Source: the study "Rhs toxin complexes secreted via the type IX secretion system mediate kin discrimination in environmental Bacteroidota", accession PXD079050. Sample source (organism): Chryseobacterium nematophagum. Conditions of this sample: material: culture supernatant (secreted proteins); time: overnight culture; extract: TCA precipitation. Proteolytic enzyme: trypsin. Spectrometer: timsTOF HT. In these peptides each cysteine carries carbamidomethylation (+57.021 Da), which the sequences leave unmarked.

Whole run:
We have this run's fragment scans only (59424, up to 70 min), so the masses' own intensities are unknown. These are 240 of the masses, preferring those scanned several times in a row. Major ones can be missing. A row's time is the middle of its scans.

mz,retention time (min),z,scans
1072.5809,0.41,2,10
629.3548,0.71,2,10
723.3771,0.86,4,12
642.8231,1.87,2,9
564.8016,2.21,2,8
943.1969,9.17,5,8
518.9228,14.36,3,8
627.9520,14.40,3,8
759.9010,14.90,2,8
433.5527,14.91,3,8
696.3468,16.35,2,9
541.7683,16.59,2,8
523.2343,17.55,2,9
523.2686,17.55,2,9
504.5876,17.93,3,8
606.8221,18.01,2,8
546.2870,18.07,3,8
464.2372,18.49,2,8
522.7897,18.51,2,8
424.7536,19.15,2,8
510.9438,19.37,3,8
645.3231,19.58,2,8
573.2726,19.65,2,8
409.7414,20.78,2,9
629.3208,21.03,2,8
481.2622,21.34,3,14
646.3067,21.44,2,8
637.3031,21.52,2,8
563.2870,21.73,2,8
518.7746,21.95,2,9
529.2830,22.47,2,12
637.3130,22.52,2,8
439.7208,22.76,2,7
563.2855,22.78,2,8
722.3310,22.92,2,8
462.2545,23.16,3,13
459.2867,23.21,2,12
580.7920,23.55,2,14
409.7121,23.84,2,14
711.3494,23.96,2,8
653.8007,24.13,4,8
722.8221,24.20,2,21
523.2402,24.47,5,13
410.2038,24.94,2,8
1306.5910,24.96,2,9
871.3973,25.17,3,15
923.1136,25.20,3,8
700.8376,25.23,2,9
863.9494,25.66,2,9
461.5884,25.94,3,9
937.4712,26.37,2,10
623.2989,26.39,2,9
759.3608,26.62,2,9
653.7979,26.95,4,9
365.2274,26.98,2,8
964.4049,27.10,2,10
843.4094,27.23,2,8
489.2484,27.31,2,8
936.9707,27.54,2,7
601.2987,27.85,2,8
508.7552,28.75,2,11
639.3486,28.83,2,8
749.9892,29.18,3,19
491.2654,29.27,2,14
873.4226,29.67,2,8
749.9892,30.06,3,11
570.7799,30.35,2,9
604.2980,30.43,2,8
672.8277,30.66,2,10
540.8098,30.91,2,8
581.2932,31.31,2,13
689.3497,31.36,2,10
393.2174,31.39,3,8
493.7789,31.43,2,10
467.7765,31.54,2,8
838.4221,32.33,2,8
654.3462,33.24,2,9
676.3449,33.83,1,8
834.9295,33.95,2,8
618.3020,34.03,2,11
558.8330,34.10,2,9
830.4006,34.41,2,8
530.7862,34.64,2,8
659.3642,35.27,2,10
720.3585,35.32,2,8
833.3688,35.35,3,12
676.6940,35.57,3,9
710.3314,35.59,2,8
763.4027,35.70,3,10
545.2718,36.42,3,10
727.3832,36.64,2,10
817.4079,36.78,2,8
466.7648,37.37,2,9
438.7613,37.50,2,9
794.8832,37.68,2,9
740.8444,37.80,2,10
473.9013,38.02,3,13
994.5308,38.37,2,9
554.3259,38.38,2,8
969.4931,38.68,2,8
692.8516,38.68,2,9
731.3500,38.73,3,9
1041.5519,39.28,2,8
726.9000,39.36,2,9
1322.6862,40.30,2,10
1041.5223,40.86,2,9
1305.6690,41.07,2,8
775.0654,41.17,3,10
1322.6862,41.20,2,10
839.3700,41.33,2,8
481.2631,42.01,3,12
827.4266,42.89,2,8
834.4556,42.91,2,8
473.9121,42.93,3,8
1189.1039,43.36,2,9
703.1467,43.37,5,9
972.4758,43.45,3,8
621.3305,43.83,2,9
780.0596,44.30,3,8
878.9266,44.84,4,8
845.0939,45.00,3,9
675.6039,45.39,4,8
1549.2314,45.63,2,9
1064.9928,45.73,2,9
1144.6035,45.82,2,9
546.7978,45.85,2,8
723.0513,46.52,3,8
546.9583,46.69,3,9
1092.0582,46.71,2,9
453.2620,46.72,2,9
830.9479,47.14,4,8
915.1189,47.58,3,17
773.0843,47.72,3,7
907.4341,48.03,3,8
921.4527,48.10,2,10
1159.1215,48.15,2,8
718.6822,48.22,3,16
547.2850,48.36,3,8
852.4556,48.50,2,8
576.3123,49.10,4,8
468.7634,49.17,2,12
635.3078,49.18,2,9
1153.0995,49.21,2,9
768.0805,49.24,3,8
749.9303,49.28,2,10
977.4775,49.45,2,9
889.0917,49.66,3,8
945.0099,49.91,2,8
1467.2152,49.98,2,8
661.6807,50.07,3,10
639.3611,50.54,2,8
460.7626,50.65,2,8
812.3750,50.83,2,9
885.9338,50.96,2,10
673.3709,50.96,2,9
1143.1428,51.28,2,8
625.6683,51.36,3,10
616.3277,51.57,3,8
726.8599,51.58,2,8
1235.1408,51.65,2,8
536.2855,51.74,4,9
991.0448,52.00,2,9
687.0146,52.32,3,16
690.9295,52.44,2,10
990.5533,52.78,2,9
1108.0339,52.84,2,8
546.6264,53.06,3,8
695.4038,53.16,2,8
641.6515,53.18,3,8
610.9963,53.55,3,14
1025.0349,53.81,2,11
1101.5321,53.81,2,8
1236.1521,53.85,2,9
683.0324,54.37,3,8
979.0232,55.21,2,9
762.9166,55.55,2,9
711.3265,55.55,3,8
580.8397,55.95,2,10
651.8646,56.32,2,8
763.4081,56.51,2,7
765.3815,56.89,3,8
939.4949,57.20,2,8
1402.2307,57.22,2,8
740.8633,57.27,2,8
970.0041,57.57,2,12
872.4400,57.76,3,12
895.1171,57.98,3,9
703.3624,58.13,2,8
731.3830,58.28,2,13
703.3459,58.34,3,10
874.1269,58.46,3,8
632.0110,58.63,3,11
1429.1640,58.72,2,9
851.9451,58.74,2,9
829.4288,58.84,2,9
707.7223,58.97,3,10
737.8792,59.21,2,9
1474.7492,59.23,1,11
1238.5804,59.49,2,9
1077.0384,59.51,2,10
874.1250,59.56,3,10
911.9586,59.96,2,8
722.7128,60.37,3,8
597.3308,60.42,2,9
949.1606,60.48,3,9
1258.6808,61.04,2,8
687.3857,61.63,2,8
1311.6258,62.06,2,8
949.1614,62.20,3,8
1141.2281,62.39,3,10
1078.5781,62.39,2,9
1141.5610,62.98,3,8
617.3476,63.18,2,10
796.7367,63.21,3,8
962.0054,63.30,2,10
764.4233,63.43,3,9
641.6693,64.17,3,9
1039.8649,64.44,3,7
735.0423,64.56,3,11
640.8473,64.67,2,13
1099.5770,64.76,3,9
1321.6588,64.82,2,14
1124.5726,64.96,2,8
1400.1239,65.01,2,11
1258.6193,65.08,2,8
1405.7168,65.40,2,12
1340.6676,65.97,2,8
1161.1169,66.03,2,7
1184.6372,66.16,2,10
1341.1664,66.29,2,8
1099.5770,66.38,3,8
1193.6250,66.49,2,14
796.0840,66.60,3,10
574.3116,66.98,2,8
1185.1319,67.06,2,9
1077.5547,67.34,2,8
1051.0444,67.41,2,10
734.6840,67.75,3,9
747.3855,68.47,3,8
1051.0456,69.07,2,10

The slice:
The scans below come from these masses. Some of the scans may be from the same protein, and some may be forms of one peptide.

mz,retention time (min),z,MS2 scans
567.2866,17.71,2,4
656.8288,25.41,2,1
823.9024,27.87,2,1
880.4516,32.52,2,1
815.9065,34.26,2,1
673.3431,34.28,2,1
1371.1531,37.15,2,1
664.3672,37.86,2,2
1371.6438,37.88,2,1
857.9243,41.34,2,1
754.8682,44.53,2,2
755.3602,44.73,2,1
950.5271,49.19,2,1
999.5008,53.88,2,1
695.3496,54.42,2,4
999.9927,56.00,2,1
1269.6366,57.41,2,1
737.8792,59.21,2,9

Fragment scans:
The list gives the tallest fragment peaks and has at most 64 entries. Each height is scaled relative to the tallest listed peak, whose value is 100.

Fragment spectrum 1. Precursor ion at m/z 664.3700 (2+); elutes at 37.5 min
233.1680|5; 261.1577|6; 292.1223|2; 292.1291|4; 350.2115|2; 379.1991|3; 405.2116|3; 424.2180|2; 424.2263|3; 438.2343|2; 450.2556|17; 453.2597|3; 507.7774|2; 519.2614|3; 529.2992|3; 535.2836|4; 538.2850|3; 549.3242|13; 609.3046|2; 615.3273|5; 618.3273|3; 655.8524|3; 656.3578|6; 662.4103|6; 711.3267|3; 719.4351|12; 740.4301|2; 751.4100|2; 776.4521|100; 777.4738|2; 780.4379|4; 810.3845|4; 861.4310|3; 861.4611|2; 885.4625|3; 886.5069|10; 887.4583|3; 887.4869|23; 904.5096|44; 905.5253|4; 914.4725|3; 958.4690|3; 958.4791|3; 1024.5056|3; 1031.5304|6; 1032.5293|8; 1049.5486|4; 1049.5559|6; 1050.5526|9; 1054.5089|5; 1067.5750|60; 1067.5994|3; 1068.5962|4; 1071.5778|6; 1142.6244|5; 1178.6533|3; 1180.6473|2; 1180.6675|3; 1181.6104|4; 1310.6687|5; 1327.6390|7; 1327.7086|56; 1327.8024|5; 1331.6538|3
Assignments: 450.2556 y4; 549.3242 y5 +V; 662.4103 y6 +L; 719.4351 y7 +G; 776.4521 y8 +G; 904.5096 y9 +Q; 1067.5750 y10 +Y; 1180.6473 y11 +L; 261.1577 b2 +FL; 424.2263 b3 +Y; 609.3046 b5 +QG; 1181.6104 b11; 886.5069 y9-H2O; 887.4869 y9-NH3; 1049.5559 y10-H2O; 1050.5526 y10-NH3; 861.4611 b8-NH3; 233.1680 a2; 655.8524 parent-NH3^2+; 292.1291 YQ internal; 405.2116 LYQ internal
Peptide matches:
- FLYQGGLVTTTK (0.99)
Protein: Trehalase (D1632_16385, A0A3M7L5B2)

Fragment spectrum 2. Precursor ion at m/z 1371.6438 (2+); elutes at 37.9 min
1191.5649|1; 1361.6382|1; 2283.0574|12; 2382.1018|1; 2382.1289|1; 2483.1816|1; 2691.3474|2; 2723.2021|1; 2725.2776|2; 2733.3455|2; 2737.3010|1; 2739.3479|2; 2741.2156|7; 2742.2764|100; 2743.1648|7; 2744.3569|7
Assignments: 2283.0574 y22; 2382.1289 y23 +V; 1191.5649 y23^2+; 2483.1816 y24 +T; 2742.2764 parent
Peptide matches:
- CVTVPGPVENN[Deamidated]GCPVATTGPVTEETR (0.35)
- CVTVPGPVEN[Deamidated]NGCPVATTGPVTEETR (0.10)
- none of these (0.55)
Protein: OmpA family protein (D1632_16270, A0A3M7L7G0), if the peptide is right

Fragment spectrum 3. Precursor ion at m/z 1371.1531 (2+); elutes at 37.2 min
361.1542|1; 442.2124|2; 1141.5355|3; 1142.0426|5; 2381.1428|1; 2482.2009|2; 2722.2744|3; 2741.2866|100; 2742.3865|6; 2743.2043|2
Assignments: 1141.5355 y22^2+; 2381.1428 y23 +V; 2482.2009 y24 +T; 361.1542 b3 +CVT; 442.2124 b4-H2O; 2741.2866 parent; 1142.0426 y22^2+ isotope
Peptide matches:
- CVTVPGPVENNGCPVATTGPVTEETR (0.60)
- none of these (0.40)
Protein: OmpA family protein (D1632_16270, A0A3M7L7G0), if the peptide is right

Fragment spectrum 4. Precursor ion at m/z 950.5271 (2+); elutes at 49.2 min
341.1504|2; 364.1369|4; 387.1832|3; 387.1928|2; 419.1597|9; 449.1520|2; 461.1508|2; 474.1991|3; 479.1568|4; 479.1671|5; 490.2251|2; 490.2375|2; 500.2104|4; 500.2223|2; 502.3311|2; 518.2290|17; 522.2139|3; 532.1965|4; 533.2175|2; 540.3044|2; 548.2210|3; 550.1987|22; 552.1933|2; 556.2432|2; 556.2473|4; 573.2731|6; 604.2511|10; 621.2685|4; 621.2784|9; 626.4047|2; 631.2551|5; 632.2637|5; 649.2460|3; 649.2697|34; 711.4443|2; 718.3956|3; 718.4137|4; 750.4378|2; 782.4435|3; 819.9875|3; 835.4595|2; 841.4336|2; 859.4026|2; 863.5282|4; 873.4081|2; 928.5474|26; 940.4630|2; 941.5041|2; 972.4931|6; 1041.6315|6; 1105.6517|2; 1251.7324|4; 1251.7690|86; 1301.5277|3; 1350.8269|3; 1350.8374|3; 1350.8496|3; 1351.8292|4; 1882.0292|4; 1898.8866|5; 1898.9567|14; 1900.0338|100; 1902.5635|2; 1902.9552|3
Assignments: 502.3311 y4; 718.4137 y6 +SE; 928.5474 y8 +PI; 1041.6315 y9 +L; 1251.7690 y11 +PL; 1350.8374 y12 +V; 711.4443 y13^2+ +A; 364.1369 b3 +MMT; 479.1671 b4 +D; 550.1987 b5 +A; 649.2697 b6 +V; 859.4026 b8 +PL; 972.4931 b9 +L; 461.1508 b4-H2O; 532.1965 b5-H2O; 631.2551 b6-H2O; 621.2784 a6; 941.5041 parent-H2O^2+; 1900.0338 parent; 419.1597 MTDA internal; 540.3044 PISEI internal; 1351.8292 y12 isotope
Peptide matches:
- MMTDAVPLLPISEINKK (0.99)
Protein: Trehalase (D1632_16385, A0A3M7L5B2)

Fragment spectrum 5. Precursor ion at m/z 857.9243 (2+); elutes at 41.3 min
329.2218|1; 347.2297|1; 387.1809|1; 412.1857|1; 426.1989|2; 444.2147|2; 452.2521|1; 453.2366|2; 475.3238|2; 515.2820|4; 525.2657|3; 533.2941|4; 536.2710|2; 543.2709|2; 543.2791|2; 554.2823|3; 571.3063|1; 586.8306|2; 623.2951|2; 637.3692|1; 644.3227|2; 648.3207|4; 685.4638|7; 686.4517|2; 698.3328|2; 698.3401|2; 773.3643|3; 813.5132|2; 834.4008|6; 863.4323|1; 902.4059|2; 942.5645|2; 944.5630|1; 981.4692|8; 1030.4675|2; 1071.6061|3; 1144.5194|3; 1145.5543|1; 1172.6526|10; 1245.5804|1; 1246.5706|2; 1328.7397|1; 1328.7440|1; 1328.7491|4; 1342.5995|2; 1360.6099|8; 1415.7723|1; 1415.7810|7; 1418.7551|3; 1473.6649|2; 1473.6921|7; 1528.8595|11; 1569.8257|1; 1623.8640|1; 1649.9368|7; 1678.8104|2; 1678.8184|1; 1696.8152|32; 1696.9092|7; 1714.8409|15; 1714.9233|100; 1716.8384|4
Assignments: 533.2941 y4; 648.3207 y5 +D; 834.4008 y6 +W; 981.4692 y7 +F; 1245.5804 y9 +TY; 623.2951 y9^2+; 1360.6099 y10 +D; 1473.6921 y11 +I; 571.3063 b5; 515.2820 y4-H2O; 1342.5995 y10-H2O; 452.2521 b4-H2O; 453.2366 b4-NH3; 554.2823 b5-NH3; 863.4323 b7-H2O; 1714.8409 parent
Peptide matches:
- QIIDTYFWDEKEK (0.99)
Protein: Trehalase (D1632_16385, A0A3M7L5B2)

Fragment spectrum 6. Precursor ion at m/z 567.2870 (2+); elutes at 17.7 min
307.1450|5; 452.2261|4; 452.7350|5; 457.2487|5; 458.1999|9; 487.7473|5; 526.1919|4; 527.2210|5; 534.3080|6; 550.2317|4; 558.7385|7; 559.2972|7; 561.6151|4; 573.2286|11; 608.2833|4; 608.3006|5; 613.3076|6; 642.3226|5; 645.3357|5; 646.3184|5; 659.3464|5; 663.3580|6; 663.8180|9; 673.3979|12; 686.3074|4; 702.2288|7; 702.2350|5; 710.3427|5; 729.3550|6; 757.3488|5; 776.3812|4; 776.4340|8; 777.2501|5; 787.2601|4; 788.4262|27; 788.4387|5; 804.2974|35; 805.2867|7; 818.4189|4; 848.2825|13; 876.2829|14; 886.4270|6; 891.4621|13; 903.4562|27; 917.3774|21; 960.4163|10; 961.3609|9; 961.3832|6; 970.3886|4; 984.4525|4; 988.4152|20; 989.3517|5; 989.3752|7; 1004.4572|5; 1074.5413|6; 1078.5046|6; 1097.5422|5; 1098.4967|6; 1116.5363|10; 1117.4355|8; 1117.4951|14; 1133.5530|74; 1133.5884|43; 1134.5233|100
Assignments: 534.3080 y4; 663.3580 y5 +E; 776.4340 y6 +I; 891.4621 y7 +D; 645.3357 y5-H2O; 646.3184 y5-NH3
Peptide matches:
- NQDIEVCKK (0.90)
Protein: OmpA family protein (D1632_16270, A0A3M7L7G0)

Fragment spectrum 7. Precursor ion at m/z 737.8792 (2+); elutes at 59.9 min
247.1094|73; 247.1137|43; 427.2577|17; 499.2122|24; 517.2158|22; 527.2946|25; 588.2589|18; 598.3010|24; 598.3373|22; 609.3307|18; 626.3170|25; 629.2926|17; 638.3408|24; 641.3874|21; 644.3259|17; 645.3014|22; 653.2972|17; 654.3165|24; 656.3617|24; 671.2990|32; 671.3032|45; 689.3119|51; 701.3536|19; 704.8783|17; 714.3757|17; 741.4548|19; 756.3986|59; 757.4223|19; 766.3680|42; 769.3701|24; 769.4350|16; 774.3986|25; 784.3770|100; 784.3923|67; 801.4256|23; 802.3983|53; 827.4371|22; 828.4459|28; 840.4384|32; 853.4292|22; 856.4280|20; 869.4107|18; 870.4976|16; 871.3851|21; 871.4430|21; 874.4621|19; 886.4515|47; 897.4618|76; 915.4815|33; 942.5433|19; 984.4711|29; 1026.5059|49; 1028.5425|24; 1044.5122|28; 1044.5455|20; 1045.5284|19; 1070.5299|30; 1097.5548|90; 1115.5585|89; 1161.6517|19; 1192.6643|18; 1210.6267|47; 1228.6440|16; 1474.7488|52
Assignments: none made
Peptide matches: no confident match

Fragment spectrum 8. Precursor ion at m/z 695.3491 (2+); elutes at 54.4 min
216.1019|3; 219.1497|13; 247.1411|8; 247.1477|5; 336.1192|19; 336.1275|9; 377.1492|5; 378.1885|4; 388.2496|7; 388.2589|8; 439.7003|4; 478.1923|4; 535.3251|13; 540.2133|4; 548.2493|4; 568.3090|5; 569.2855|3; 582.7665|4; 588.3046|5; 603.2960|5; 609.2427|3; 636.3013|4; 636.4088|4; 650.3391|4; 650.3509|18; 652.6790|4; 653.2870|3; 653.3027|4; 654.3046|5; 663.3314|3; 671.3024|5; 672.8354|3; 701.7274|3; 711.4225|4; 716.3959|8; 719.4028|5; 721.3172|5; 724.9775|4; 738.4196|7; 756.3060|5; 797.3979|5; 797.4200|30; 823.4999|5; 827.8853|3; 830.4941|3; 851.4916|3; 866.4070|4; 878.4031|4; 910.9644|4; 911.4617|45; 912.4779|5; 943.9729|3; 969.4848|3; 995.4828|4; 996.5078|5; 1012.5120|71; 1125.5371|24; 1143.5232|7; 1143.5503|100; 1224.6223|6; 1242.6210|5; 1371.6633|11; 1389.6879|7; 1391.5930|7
Assignments: 388.2589 y4; 535.3251 y5 +F; 650.3509 y6 +D; 797.4200 y7 +F; 911.4617 y8 +N; 1012.5120 y9 +T; 1143.5503 y10 +M; 1242.6210 y11 +V; 247.1411 b2 +FV; 378.1885 b3 +M; 995.4828 y9-NH3; 1125.5371 y10-H2O; 219.1497 a2; 1389.6879 parent; 377.1492 NFD internal; 478.1923 TNFD internal
Peptide matches:
- FVMTNFDFLGAK (0.99)
Protein: Trehalase (D1632_16385, A0A3M7L5B2)

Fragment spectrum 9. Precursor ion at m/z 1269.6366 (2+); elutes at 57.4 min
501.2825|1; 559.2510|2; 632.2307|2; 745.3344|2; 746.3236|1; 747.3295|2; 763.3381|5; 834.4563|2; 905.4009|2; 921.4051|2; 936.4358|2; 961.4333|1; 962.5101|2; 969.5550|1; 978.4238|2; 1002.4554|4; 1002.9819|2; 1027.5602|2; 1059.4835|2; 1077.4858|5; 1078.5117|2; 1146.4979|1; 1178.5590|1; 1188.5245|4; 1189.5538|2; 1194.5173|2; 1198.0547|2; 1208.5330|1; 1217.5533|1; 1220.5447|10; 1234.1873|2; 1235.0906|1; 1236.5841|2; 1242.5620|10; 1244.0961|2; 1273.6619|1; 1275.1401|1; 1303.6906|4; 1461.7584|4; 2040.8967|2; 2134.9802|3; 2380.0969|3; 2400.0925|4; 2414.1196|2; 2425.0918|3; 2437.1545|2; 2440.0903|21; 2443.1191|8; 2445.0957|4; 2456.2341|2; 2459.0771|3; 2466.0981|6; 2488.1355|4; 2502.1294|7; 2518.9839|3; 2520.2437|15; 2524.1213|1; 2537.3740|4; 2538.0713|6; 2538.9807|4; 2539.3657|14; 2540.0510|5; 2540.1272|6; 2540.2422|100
Assignments: 834.4563 y8; 962.5101 y9 +Q; 1303.6906 y12 +PLM; 1461.7584 y14 +GT; 763.3381 b6; 921.4051 b8 +SA; 978.4238 b9 +G; 1077.4858 b10 +V; 745.3344 b6-H2O; 746.3236 b6-NH3; 1059.4835 b10-H2O; 1217.5533 b12-H2O
Peptide matches:
- FNDWSISAGVGTPLMQSADLTSIK (0.90)
Protein: OmpA family protein (D1632_16270, A0A3M7L7G0)

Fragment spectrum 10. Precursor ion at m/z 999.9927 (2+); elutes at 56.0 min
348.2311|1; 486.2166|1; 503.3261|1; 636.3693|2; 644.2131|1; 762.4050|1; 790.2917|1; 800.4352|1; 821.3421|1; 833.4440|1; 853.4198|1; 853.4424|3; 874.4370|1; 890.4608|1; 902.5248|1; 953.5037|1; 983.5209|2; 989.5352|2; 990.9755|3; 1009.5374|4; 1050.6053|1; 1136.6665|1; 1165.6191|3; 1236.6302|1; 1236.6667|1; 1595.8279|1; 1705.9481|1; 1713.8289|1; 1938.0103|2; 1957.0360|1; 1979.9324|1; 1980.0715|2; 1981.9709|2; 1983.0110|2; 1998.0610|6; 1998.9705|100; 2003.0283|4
Assignments: 503.3261 y5; 902.5248 y9; 486.2166 b4; 990.9755 parent-H2O^2+; 1998.9705 parent
Peptide matches:
- EEQVSDN[Deamidated]FFNATLGVSLK (0.30)
- EEQVSDNFFNATLGVSLK selected as M+1 (0.25)
- none of these (0.45)
Protein: OmpA family protein (D1632_16270, A0A3M7L7G0), if the peptide is right

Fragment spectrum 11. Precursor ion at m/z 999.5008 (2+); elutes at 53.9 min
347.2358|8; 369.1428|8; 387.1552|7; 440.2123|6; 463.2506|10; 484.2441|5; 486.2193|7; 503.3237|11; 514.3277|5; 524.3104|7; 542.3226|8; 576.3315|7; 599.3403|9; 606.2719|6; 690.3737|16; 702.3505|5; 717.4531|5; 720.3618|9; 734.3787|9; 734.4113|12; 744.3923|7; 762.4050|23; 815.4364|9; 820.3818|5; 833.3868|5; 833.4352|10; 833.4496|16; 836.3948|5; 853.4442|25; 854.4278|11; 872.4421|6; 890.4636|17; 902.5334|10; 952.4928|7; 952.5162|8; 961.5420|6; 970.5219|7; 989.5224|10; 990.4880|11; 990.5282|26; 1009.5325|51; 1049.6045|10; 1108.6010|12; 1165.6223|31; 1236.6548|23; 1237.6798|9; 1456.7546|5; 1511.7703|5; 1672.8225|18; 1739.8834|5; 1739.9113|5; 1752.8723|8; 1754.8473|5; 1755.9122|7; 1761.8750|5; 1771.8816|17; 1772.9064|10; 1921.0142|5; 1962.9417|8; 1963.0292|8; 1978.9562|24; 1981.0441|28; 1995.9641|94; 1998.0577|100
Assignments: 347.2358 y3 +SLK; 503.3237 y5 +GV; 717.4531 y7 +TL; 902.5334 y9 +NA; 1049.6045 y10 +F; 1739.8834 y16; 387.1552 b3 +EEQ; 486.2193 b4 +V; 369.1428 b3-H2O; 990.4880 parent-H2O^2+
Peptide matches:
- EEQVSDNFFNATLGVSLK (0.90)
Protein: OmpA family protein (D1632_16270, A0A3M7L7G0)
Likely co-fragmented peptide: LLVSEGYAGVGVYNLSTGAK, 2+, precursor 999.53. Ions: 463.2506 y5; 542.3226 b5; 599.3403 b6; 762.4050 b7; 833.4496 b8; 853.4442 y8; 890.4636 b9; 952.5162 y9; 1009.5325 y10; 1108.6010 y11; 1165.6223 y12; 1456.7546 y15; 1672.8225 y17

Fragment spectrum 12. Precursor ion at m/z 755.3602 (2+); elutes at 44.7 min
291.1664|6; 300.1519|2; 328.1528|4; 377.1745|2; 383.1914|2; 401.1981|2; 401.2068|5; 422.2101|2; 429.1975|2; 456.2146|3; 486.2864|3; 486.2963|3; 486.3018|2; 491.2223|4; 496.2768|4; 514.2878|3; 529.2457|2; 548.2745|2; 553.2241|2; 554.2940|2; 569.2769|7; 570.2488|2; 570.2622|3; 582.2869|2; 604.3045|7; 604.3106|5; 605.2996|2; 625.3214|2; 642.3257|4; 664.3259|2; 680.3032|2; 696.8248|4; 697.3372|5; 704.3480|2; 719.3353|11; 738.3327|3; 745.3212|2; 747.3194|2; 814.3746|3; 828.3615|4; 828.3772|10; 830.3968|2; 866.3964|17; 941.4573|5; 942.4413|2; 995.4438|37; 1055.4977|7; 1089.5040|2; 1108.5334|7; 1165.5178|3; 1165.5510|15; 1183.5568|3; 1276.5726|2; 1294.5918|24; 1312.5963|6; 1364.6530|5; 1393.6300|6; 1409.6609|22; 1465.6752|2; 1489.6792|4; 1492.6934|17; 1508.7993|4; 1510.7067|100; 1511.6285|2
Assignments: 377.1745 y3 +SDR; 491.2223 y4 +N; 604.3045 y5 +L; 719.3353 y6 +D; 866.3964 y7 +F; 995.4438 y8 +E; 1108.5334 y9 +I; 1165.5510 y10 +G; 1294.5918 y11 +E; 704.3480 y12^2+ +L; 401.2068 b4; 514.2878 b5 +I; 1276.5726 y11-H2O; 383.1914 b4-H2O; 496.2768 b5-H2O; 625.3214 b6-H2O; 486.2963 a5; 429.1975 EGIE internal
Peptide matches:
- TLEGIEFDLNSDR selected as M+1 (0.45)
- none of these (0.55)
Protein: OmpA family protein (D1632_16270, A0A3M7L7G0), if the peptide is right

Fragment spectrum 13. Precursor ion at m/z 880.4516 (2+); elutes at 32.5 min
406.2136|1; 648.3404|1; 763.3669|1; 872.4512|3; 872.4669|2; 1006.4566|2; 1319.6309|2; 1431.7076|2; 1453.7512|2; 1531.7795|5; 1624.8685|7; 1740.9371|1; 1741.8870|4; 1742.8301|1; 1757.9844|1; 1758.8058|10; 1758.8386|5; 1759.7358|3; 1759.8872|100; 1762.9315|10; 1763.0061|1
Assignments: 406.2136 y3 +VCK; 648.3404 y5 +IE; 763.3669 y6 +D; 1006.4566 y8 +NQ[Deamidated]; 1319.6309 y11 +ANK; 1531.7795 y13 +VL; 1453.7512 b13; 1759.8872 parent
Peptide matches:
- LDVLANKNQ[Deamidated]DIEVCK (0.55)
- LDVLANKN[Deamidated]QDIEVCK (0.30)
Protein: OmpA family protein (D1632_16270, A0A3M7L7G0)

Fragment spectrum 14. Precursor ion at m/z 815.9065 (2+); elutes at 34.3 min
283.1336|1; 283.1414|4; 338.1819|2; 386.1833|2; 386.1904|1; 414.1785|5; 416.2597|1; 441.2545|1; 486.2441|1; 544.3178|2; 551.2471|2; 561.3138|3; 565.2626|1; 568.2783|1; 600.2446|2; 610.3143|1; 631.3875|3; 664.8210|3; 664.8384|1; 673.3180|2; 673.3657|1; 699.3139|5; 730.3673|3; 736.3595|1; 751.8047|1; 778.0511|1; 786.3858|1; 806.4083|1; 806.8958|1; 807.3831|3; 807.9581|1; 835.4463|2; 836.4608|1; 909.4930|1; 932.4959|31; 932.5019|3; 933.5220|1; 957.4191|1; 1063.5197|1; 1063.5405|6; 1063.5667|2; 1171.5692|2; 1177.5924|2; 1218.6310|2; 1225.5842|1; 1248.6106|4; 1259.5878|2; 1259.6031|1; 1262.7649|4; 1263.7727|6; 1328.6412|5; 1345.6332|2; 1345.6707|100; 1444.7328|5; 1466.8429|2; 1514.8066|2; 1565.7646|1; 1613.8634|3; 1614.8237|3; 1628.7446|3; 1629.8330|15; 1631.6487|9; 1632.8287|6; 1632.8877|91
Assignments: 416.2597 y4; 544.3178 y5 +Q; 835.4463 y7 +YQ; 932.4959 y8 +P; 1063.5405 y9 +M; 1177.5924 y10 +N; 1248.6106 y11 +A; 1345.6707 y12 +P; 1444.7328 y13 +V; 568.2783 b6; 699.3139 b7 +M; 1328.6412 y12-NH3; 664.8210 y12-NH3^2+; 551.2471 b6-NH3; 806.8958 parent-H2O^2+; 807.3831 parent-NH3^2+; 283.1414 PAN internal; 414.1785 PANM internal
Peptide matches:
- DAVPANMPYQQVAAR (0.99)
Protein: OmpA family protein (D1632_16270, A0A3M7L7G0)

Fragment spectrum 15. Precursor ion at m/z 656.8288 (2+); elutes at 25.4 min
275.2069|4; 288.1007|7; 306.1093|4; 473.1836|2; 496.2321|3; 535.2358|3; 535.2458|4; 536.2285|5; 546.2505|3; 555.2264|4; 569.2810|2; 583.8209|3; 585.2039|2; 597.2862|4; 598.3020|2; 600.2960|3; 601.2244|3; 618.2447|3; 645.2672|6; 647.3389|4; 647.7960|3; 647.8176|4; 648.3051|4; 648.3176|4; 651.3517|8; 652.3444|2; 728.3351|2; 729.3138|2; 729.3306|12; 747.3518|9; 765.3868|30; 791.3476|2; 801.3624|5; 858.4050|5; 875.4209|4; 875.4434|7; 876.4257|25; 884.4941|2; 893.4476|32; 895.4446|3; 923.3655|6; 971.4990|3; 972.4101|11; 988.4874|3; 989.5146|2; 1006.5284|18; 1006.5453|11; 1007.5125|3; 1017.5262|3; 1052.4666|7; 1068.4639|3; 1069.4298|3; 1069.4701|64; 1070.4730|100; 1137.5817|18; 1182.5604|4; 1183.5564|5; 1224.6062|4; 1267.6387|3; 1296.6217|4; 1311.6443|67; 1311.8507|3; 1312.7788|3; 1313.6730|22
Assignments: 275.2069 y2 +KK; 651.3517 y5 +FND; 765.3868 y6 +N; 893.4476 y7 +Q; 1006.5284 y8 +L; 1137.5817 y9 +M; 569.2810 y9^2+; 1224.6062 y10 +S; 306.1093 b3 +SSM; 875.4434 y7-H2O; 876.4257 y7-NH3; 989.5146 y8-NH3; 288.1007 b3-H2O; 791.3476 b7-NH3; 647.8176 parent-NH3^2+; 648.3176 parent-NH3^2+ isotope
Peptide matches:
- SSMLQNFNDKK selected as M+1 (0.99)
Protein: Trehalase (D1632_16385, A0A3M7L5B2)

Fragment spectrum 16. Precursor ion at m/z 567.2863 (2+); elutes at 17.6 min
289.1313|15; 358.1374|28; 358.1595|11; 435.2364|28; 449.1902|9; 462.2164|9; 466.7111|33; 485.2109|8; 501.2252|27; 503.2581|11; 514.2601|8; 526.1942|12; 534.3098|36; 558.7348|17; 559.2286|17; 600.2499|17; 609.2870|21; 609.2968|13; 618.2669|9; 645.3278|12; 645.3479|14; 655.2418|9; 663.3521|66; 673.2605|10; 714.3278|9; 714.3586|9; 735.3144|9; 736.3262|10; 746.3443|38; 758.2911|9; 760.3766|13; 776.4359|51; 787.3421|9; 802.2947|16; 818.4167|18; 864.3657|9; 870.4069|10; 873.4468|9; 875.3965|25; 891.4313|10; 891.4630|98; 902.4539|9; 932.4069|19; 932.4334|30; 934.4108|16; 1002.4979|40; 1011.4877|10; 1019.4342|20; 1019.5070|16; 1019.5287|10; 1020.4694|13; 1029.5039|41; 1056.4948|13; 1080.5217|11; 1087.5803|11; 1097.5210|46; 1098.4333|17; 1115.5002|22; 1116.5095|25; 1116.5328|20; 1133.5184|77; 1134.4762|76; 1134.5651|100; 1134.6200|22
Same precursor as scan 6 and at about the same time. Shared peaks include that scan's y4, y5, y6 and y7.
Assignments: 435.2364 y3 +CKK; 534.3098 y4 +V; 663.3521 y5 +E; 776.4359 y6 +I; 891.4630 y7 +D; 1019.5287 y8 +Q; 358.1374 b3 +NQD; 645.3479 y5-H2O; 873.4468 y7-H2O; 1002.4979 y8-NH3; 358.1595 DIE internal
Peptide matches:
- NQDIEVCKK (0.99)
Protein: OmpA family protein (D1632_16270, A0A3M7L7G0)

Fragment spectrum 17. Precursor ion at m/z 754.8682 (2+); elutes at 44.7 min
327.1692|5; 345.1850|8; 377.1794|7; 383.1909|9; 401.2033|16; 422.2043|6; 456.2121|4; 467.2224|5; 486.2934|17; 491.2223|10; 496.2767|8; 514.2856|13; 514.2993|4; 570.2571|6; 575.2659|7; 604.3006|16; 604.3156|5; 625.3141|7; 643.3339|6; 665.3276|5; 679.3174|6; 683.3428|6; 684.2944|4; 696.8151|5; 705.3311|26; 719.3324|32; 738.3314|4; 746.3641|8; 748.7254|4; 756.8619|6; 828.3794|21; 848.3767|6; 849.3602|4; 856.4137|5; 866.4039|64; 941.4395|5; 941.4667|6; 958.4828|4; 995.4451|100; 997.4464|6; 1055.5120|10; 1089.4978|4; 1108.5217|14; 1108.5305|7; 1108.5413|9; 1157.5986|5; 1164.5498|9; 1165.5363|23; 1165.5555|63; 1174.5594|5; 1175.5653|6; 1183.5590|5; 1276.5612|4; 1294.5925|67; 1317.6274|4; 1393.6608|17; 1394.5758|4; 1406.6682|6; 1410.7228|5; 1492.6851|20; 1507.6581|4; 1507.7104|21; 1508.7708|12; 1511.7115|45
Assignments: 377.1794 y3 +SDR; 491.2223 y4 +N; 604.3006 y5 +L; 719.3324 y6 +D; 866.4039 y7 +F; 995.4451 y8 +E; 1108.5305 y9 +I; 1165.5555 y10 +G; 1294.5925 y11 +E; 401.2033 b4; 514.2856 b5 +I; 643.3339 b6 +E; 383.1909 b4-H2O; 496.2767 b5-H2O; 625.3141 b6-H2O; 486.2934 a5
Peptide matches:
- TLEGIEFDLNSDR (0.99)
Protein: OmpA family protein (D1632_16270, A0A3M7L7G0)
Likely co-fragmented peptide: TPEQNLMQFMGSK, 2+, precursor 755.86. Ions: 422.2043 y4; 456.2121 b4; 570.2571 b5; 828.3794 y7; 941.4667 y8; 1183.5590 y10

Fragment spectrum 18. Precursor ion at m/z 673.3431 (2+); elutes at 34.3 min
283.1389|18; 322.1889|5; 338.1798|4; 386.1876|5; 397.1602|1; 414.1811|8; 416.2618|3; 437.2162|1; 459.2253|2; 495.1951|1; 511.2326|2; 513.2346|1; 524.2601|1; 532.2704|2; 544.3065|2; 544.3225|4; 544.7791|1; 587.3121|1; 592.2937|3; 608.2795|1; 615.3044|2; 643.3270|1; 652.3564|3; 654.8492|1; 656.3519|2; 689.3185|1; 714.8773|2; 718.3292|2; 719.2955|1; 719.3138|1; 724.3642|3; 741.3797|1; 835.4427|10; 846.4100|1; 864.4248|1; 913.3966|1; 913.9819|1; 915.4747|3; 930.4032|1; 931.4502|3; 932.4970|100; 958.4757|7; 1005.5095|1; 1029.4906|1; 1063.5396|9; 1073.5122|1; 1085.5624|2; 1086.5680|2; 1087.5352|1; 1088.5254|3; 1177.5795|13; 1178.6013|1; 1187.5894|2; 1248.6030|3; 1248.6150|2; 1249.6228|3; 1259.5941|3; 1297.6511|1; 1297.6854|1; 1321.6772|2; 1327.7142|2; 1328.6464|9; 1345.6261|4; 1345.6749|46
Relative to scan 14, this peptide measures about 285.13 Da lighter. Shared peaks include scan 14's y4, y5, y7, y8, y9, y10 and y11. Shifted by that mass: that scan's b7 to 414.1811 (b4 here).
Assignments: 416.2618 y4; 544.3225 y5 +Q; 835.4427 y7 +YQ; 932.4970 y8 +P; 1063.5396 y9 +M; 532.2704 y9^2+; 1177.5795 y10 +N; 1248.6150 y11 +A; 283.1389 b3 +PAN; 414.1811 b4 +M; 511.2326 b5 +P; 930.4032 b8 +YQQ; 1029.4906 b9 +V; 915.4747 y8-NH3; 397.1602 b4-NH3; 913.3966 b8-NH3; 386.1876 a4; 1345.6749 parent; 1249.6228 y11 isotope
Peptide matches:
- PANMPYQQVAAR (0.99)
Protein: OmpA family protein (D1632_16270, A0A3M7L7G0)

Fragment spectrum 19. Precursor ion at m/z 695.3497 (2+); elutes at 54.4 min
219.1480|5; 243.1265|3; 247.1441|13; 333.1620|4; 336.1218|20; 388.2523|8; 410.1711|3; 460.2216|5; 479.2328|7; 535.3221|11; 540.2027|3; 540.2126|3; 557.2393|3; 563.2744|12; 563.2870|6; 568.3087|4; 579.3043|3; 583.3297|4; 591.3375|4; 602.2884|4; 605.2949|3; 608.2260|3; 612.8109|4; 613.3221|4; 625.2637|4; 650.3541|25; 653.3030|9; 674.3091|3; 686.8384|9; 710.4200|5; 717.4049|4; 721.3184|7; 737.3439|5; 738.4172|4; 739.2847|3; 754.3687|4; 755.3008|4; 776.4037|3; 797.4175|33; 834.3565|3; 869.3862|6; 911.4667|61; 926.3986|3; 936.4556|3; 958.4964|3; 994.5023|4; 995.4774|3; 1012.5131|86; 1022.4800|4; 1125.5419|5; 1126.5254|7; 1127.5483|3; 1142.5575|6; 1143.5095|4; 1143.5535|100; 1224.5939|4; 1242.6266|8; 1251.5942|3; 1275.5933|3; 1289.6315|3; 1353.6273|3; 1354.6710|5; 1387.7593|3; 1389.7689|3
Same precursor as scan 8 and at about the same time. The peaks in common include that scan's y4, y5, y6, y7, y8, y9, y10 and y11.
Assignments: 388.2523 y4; 535.3221 y5 +F; 650.3541 y6 +D; 797.4175 y7 +F; 911.4667 y8 +N; 1012.5131 y9 +T; 1143.5535 y10 +M; 1242.6266 y11 +V; 247.1441 b2 +FV; 479.2328 b4 +MT; 994.5023 y9-H2O; 995.4774 y9-NH3; 1125.5419 y10-H2O; 1126.5254 y10-NH3; 563.2744 y10-H2O^2+; 1224.5939 y11-H2O; 612.8109 y11-H2O^2+; 219.1480 a2; 686.8384 parent-NH3^2+; 410.1711 FDF internal
Peptide matches:
- FVMTNFDFLGAK (0.99)
Protein: Trehalase (D1632_16385, A0A3M7L5B2)

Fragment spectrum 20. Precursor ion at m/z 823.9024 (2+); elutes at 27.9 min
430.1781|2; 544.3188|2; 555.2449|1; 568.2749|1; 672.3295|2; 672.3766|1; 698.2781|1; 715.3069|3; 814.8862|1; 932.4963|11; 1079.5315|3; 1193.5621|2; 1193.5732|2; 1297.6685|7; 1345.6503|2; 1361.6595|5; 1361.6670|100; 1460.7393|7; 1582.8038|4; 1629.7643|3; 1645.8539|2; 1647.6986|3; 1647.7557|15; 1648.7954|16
Against scan 14, this peptide measures about 15.99 Da heavier. The peaks in common include that scan's b6, y5 and y8. Moved by the same mass: scan 14's b7 to 715.3069, y9 to 1079.5315, y10 to 1193.5732, y12 to 1361.6595, y13 to 1460.7393.
Assignments: 544.3188 y5; 672.3766 y6 +Q; 932.4963 y8 +PY; 1079.5315 y9 +M[Oxidation]; 1193.5732 y10 +N; 1361.6595 y12 +PA; 1460.7393 y13 +V; 568.2749 b6; 715.3069 b7 +M[Oxidation]; 1297.6685 y12-CH4SO; 698.2781 b7-NH3; 814.8862 parent-H2O^2+
Peptide matches:
- DAVPANM[Oxidation]PYQQVAAR (0.99)
Protein: OmpA family protein (D1632_16270, A0A3M7L7G0)

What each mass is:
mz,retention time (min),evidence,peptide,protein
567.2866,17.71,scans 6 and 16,NQDIEVCKK,OmpA family protein (A0A3M7L7G0)
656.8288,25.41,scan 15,SSMLQNFNDKK selected as M+1,Trehalase (A0A3M7L5B2)
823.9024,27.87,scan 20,DAVPANM[Oxidation]PYQQVAAR,OmpA family protein (A0A3M7L7G0)
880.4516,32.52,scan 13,LDVLANKNQ[Deamidated]DIEVCK (site uncertain),OmpA family protein (A0A3M7L7G0)
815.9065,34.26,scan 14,DAVPANMPYQQVAAR,OmpA family protein (A0A3M7L7G0)
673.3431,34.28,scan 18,PANMPYQQVAAR,OmpA family protein (A0A3M7L7G0)
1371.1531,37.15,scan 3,CVTVPGPVENNGCPVATTGPVTEETR (uncertain),"OmpA family protein (A0A3M7L7G0), if the peptide is right"
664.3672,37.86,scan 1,FLYQGGLVTTTK,Trehalase (A0A3M7L5B2)
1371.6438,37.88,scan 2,CVTVPGPVENN[Deamidated]GCPVATTGPVTEETR (only a guess),"OmpA family protein (A0A3M7L7G0), if the peptide is right"
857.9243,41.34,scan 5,QIIDTYFWDEKEK,Trehalase (A0A3M7L5B2)
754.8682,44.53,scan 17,TLEGIEFDLNSDR,OmpA family protein (A0A3M7L7G0)
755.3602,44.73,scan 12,TLEGIEFDLNSDR selected as M+1 (only a guess),"OmpA family protein (A0A3M7L7G0), if the peptide is right"
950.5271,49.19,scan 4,MMTDAVPLLPISEINKK,Trehalase (A0A3M7L5B2)
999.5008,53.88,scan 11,EEQVSDNFFNATLGVSLK,OmpA family protein (A0A3M7L7G0)
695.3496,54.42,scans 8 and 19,FVMTNFDFLGAK,Trehalase (A0A3M7L5B2)
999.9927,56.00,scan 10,EEQVSDN[Deamidated]FFNATLGVSLK (only a guess),"OmpA family protein (A0A3M7L7G0), if the peptide is right"
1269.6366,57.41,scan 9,FNDWSISAGVGTPLMQSADLTSIK,OmpA family protein (A0A3M7L7G0)
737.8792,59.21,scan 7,unknown,-

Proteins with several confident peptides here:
- Scans 1, 4, 5, 8, 15 and 19: 5 peptides of Trehalase (D1632_16385, A0A3M7L5B2). These scans cover residues 28-44, 59-70, 313-323, 335-347 and 392-403 of its 493 residues.
- Scans 6, 9, 11, 13, 14, 16, 17, 18 and 20: 7 peptides of OmpA family protein (D1632_16270, A0A3M7L7G0). These scans cover residues 53-76, 120-134, 247-264, 285-300 and 371-383 of its 483 residues. Scans 2, 3, 10 and 12 may belong here too.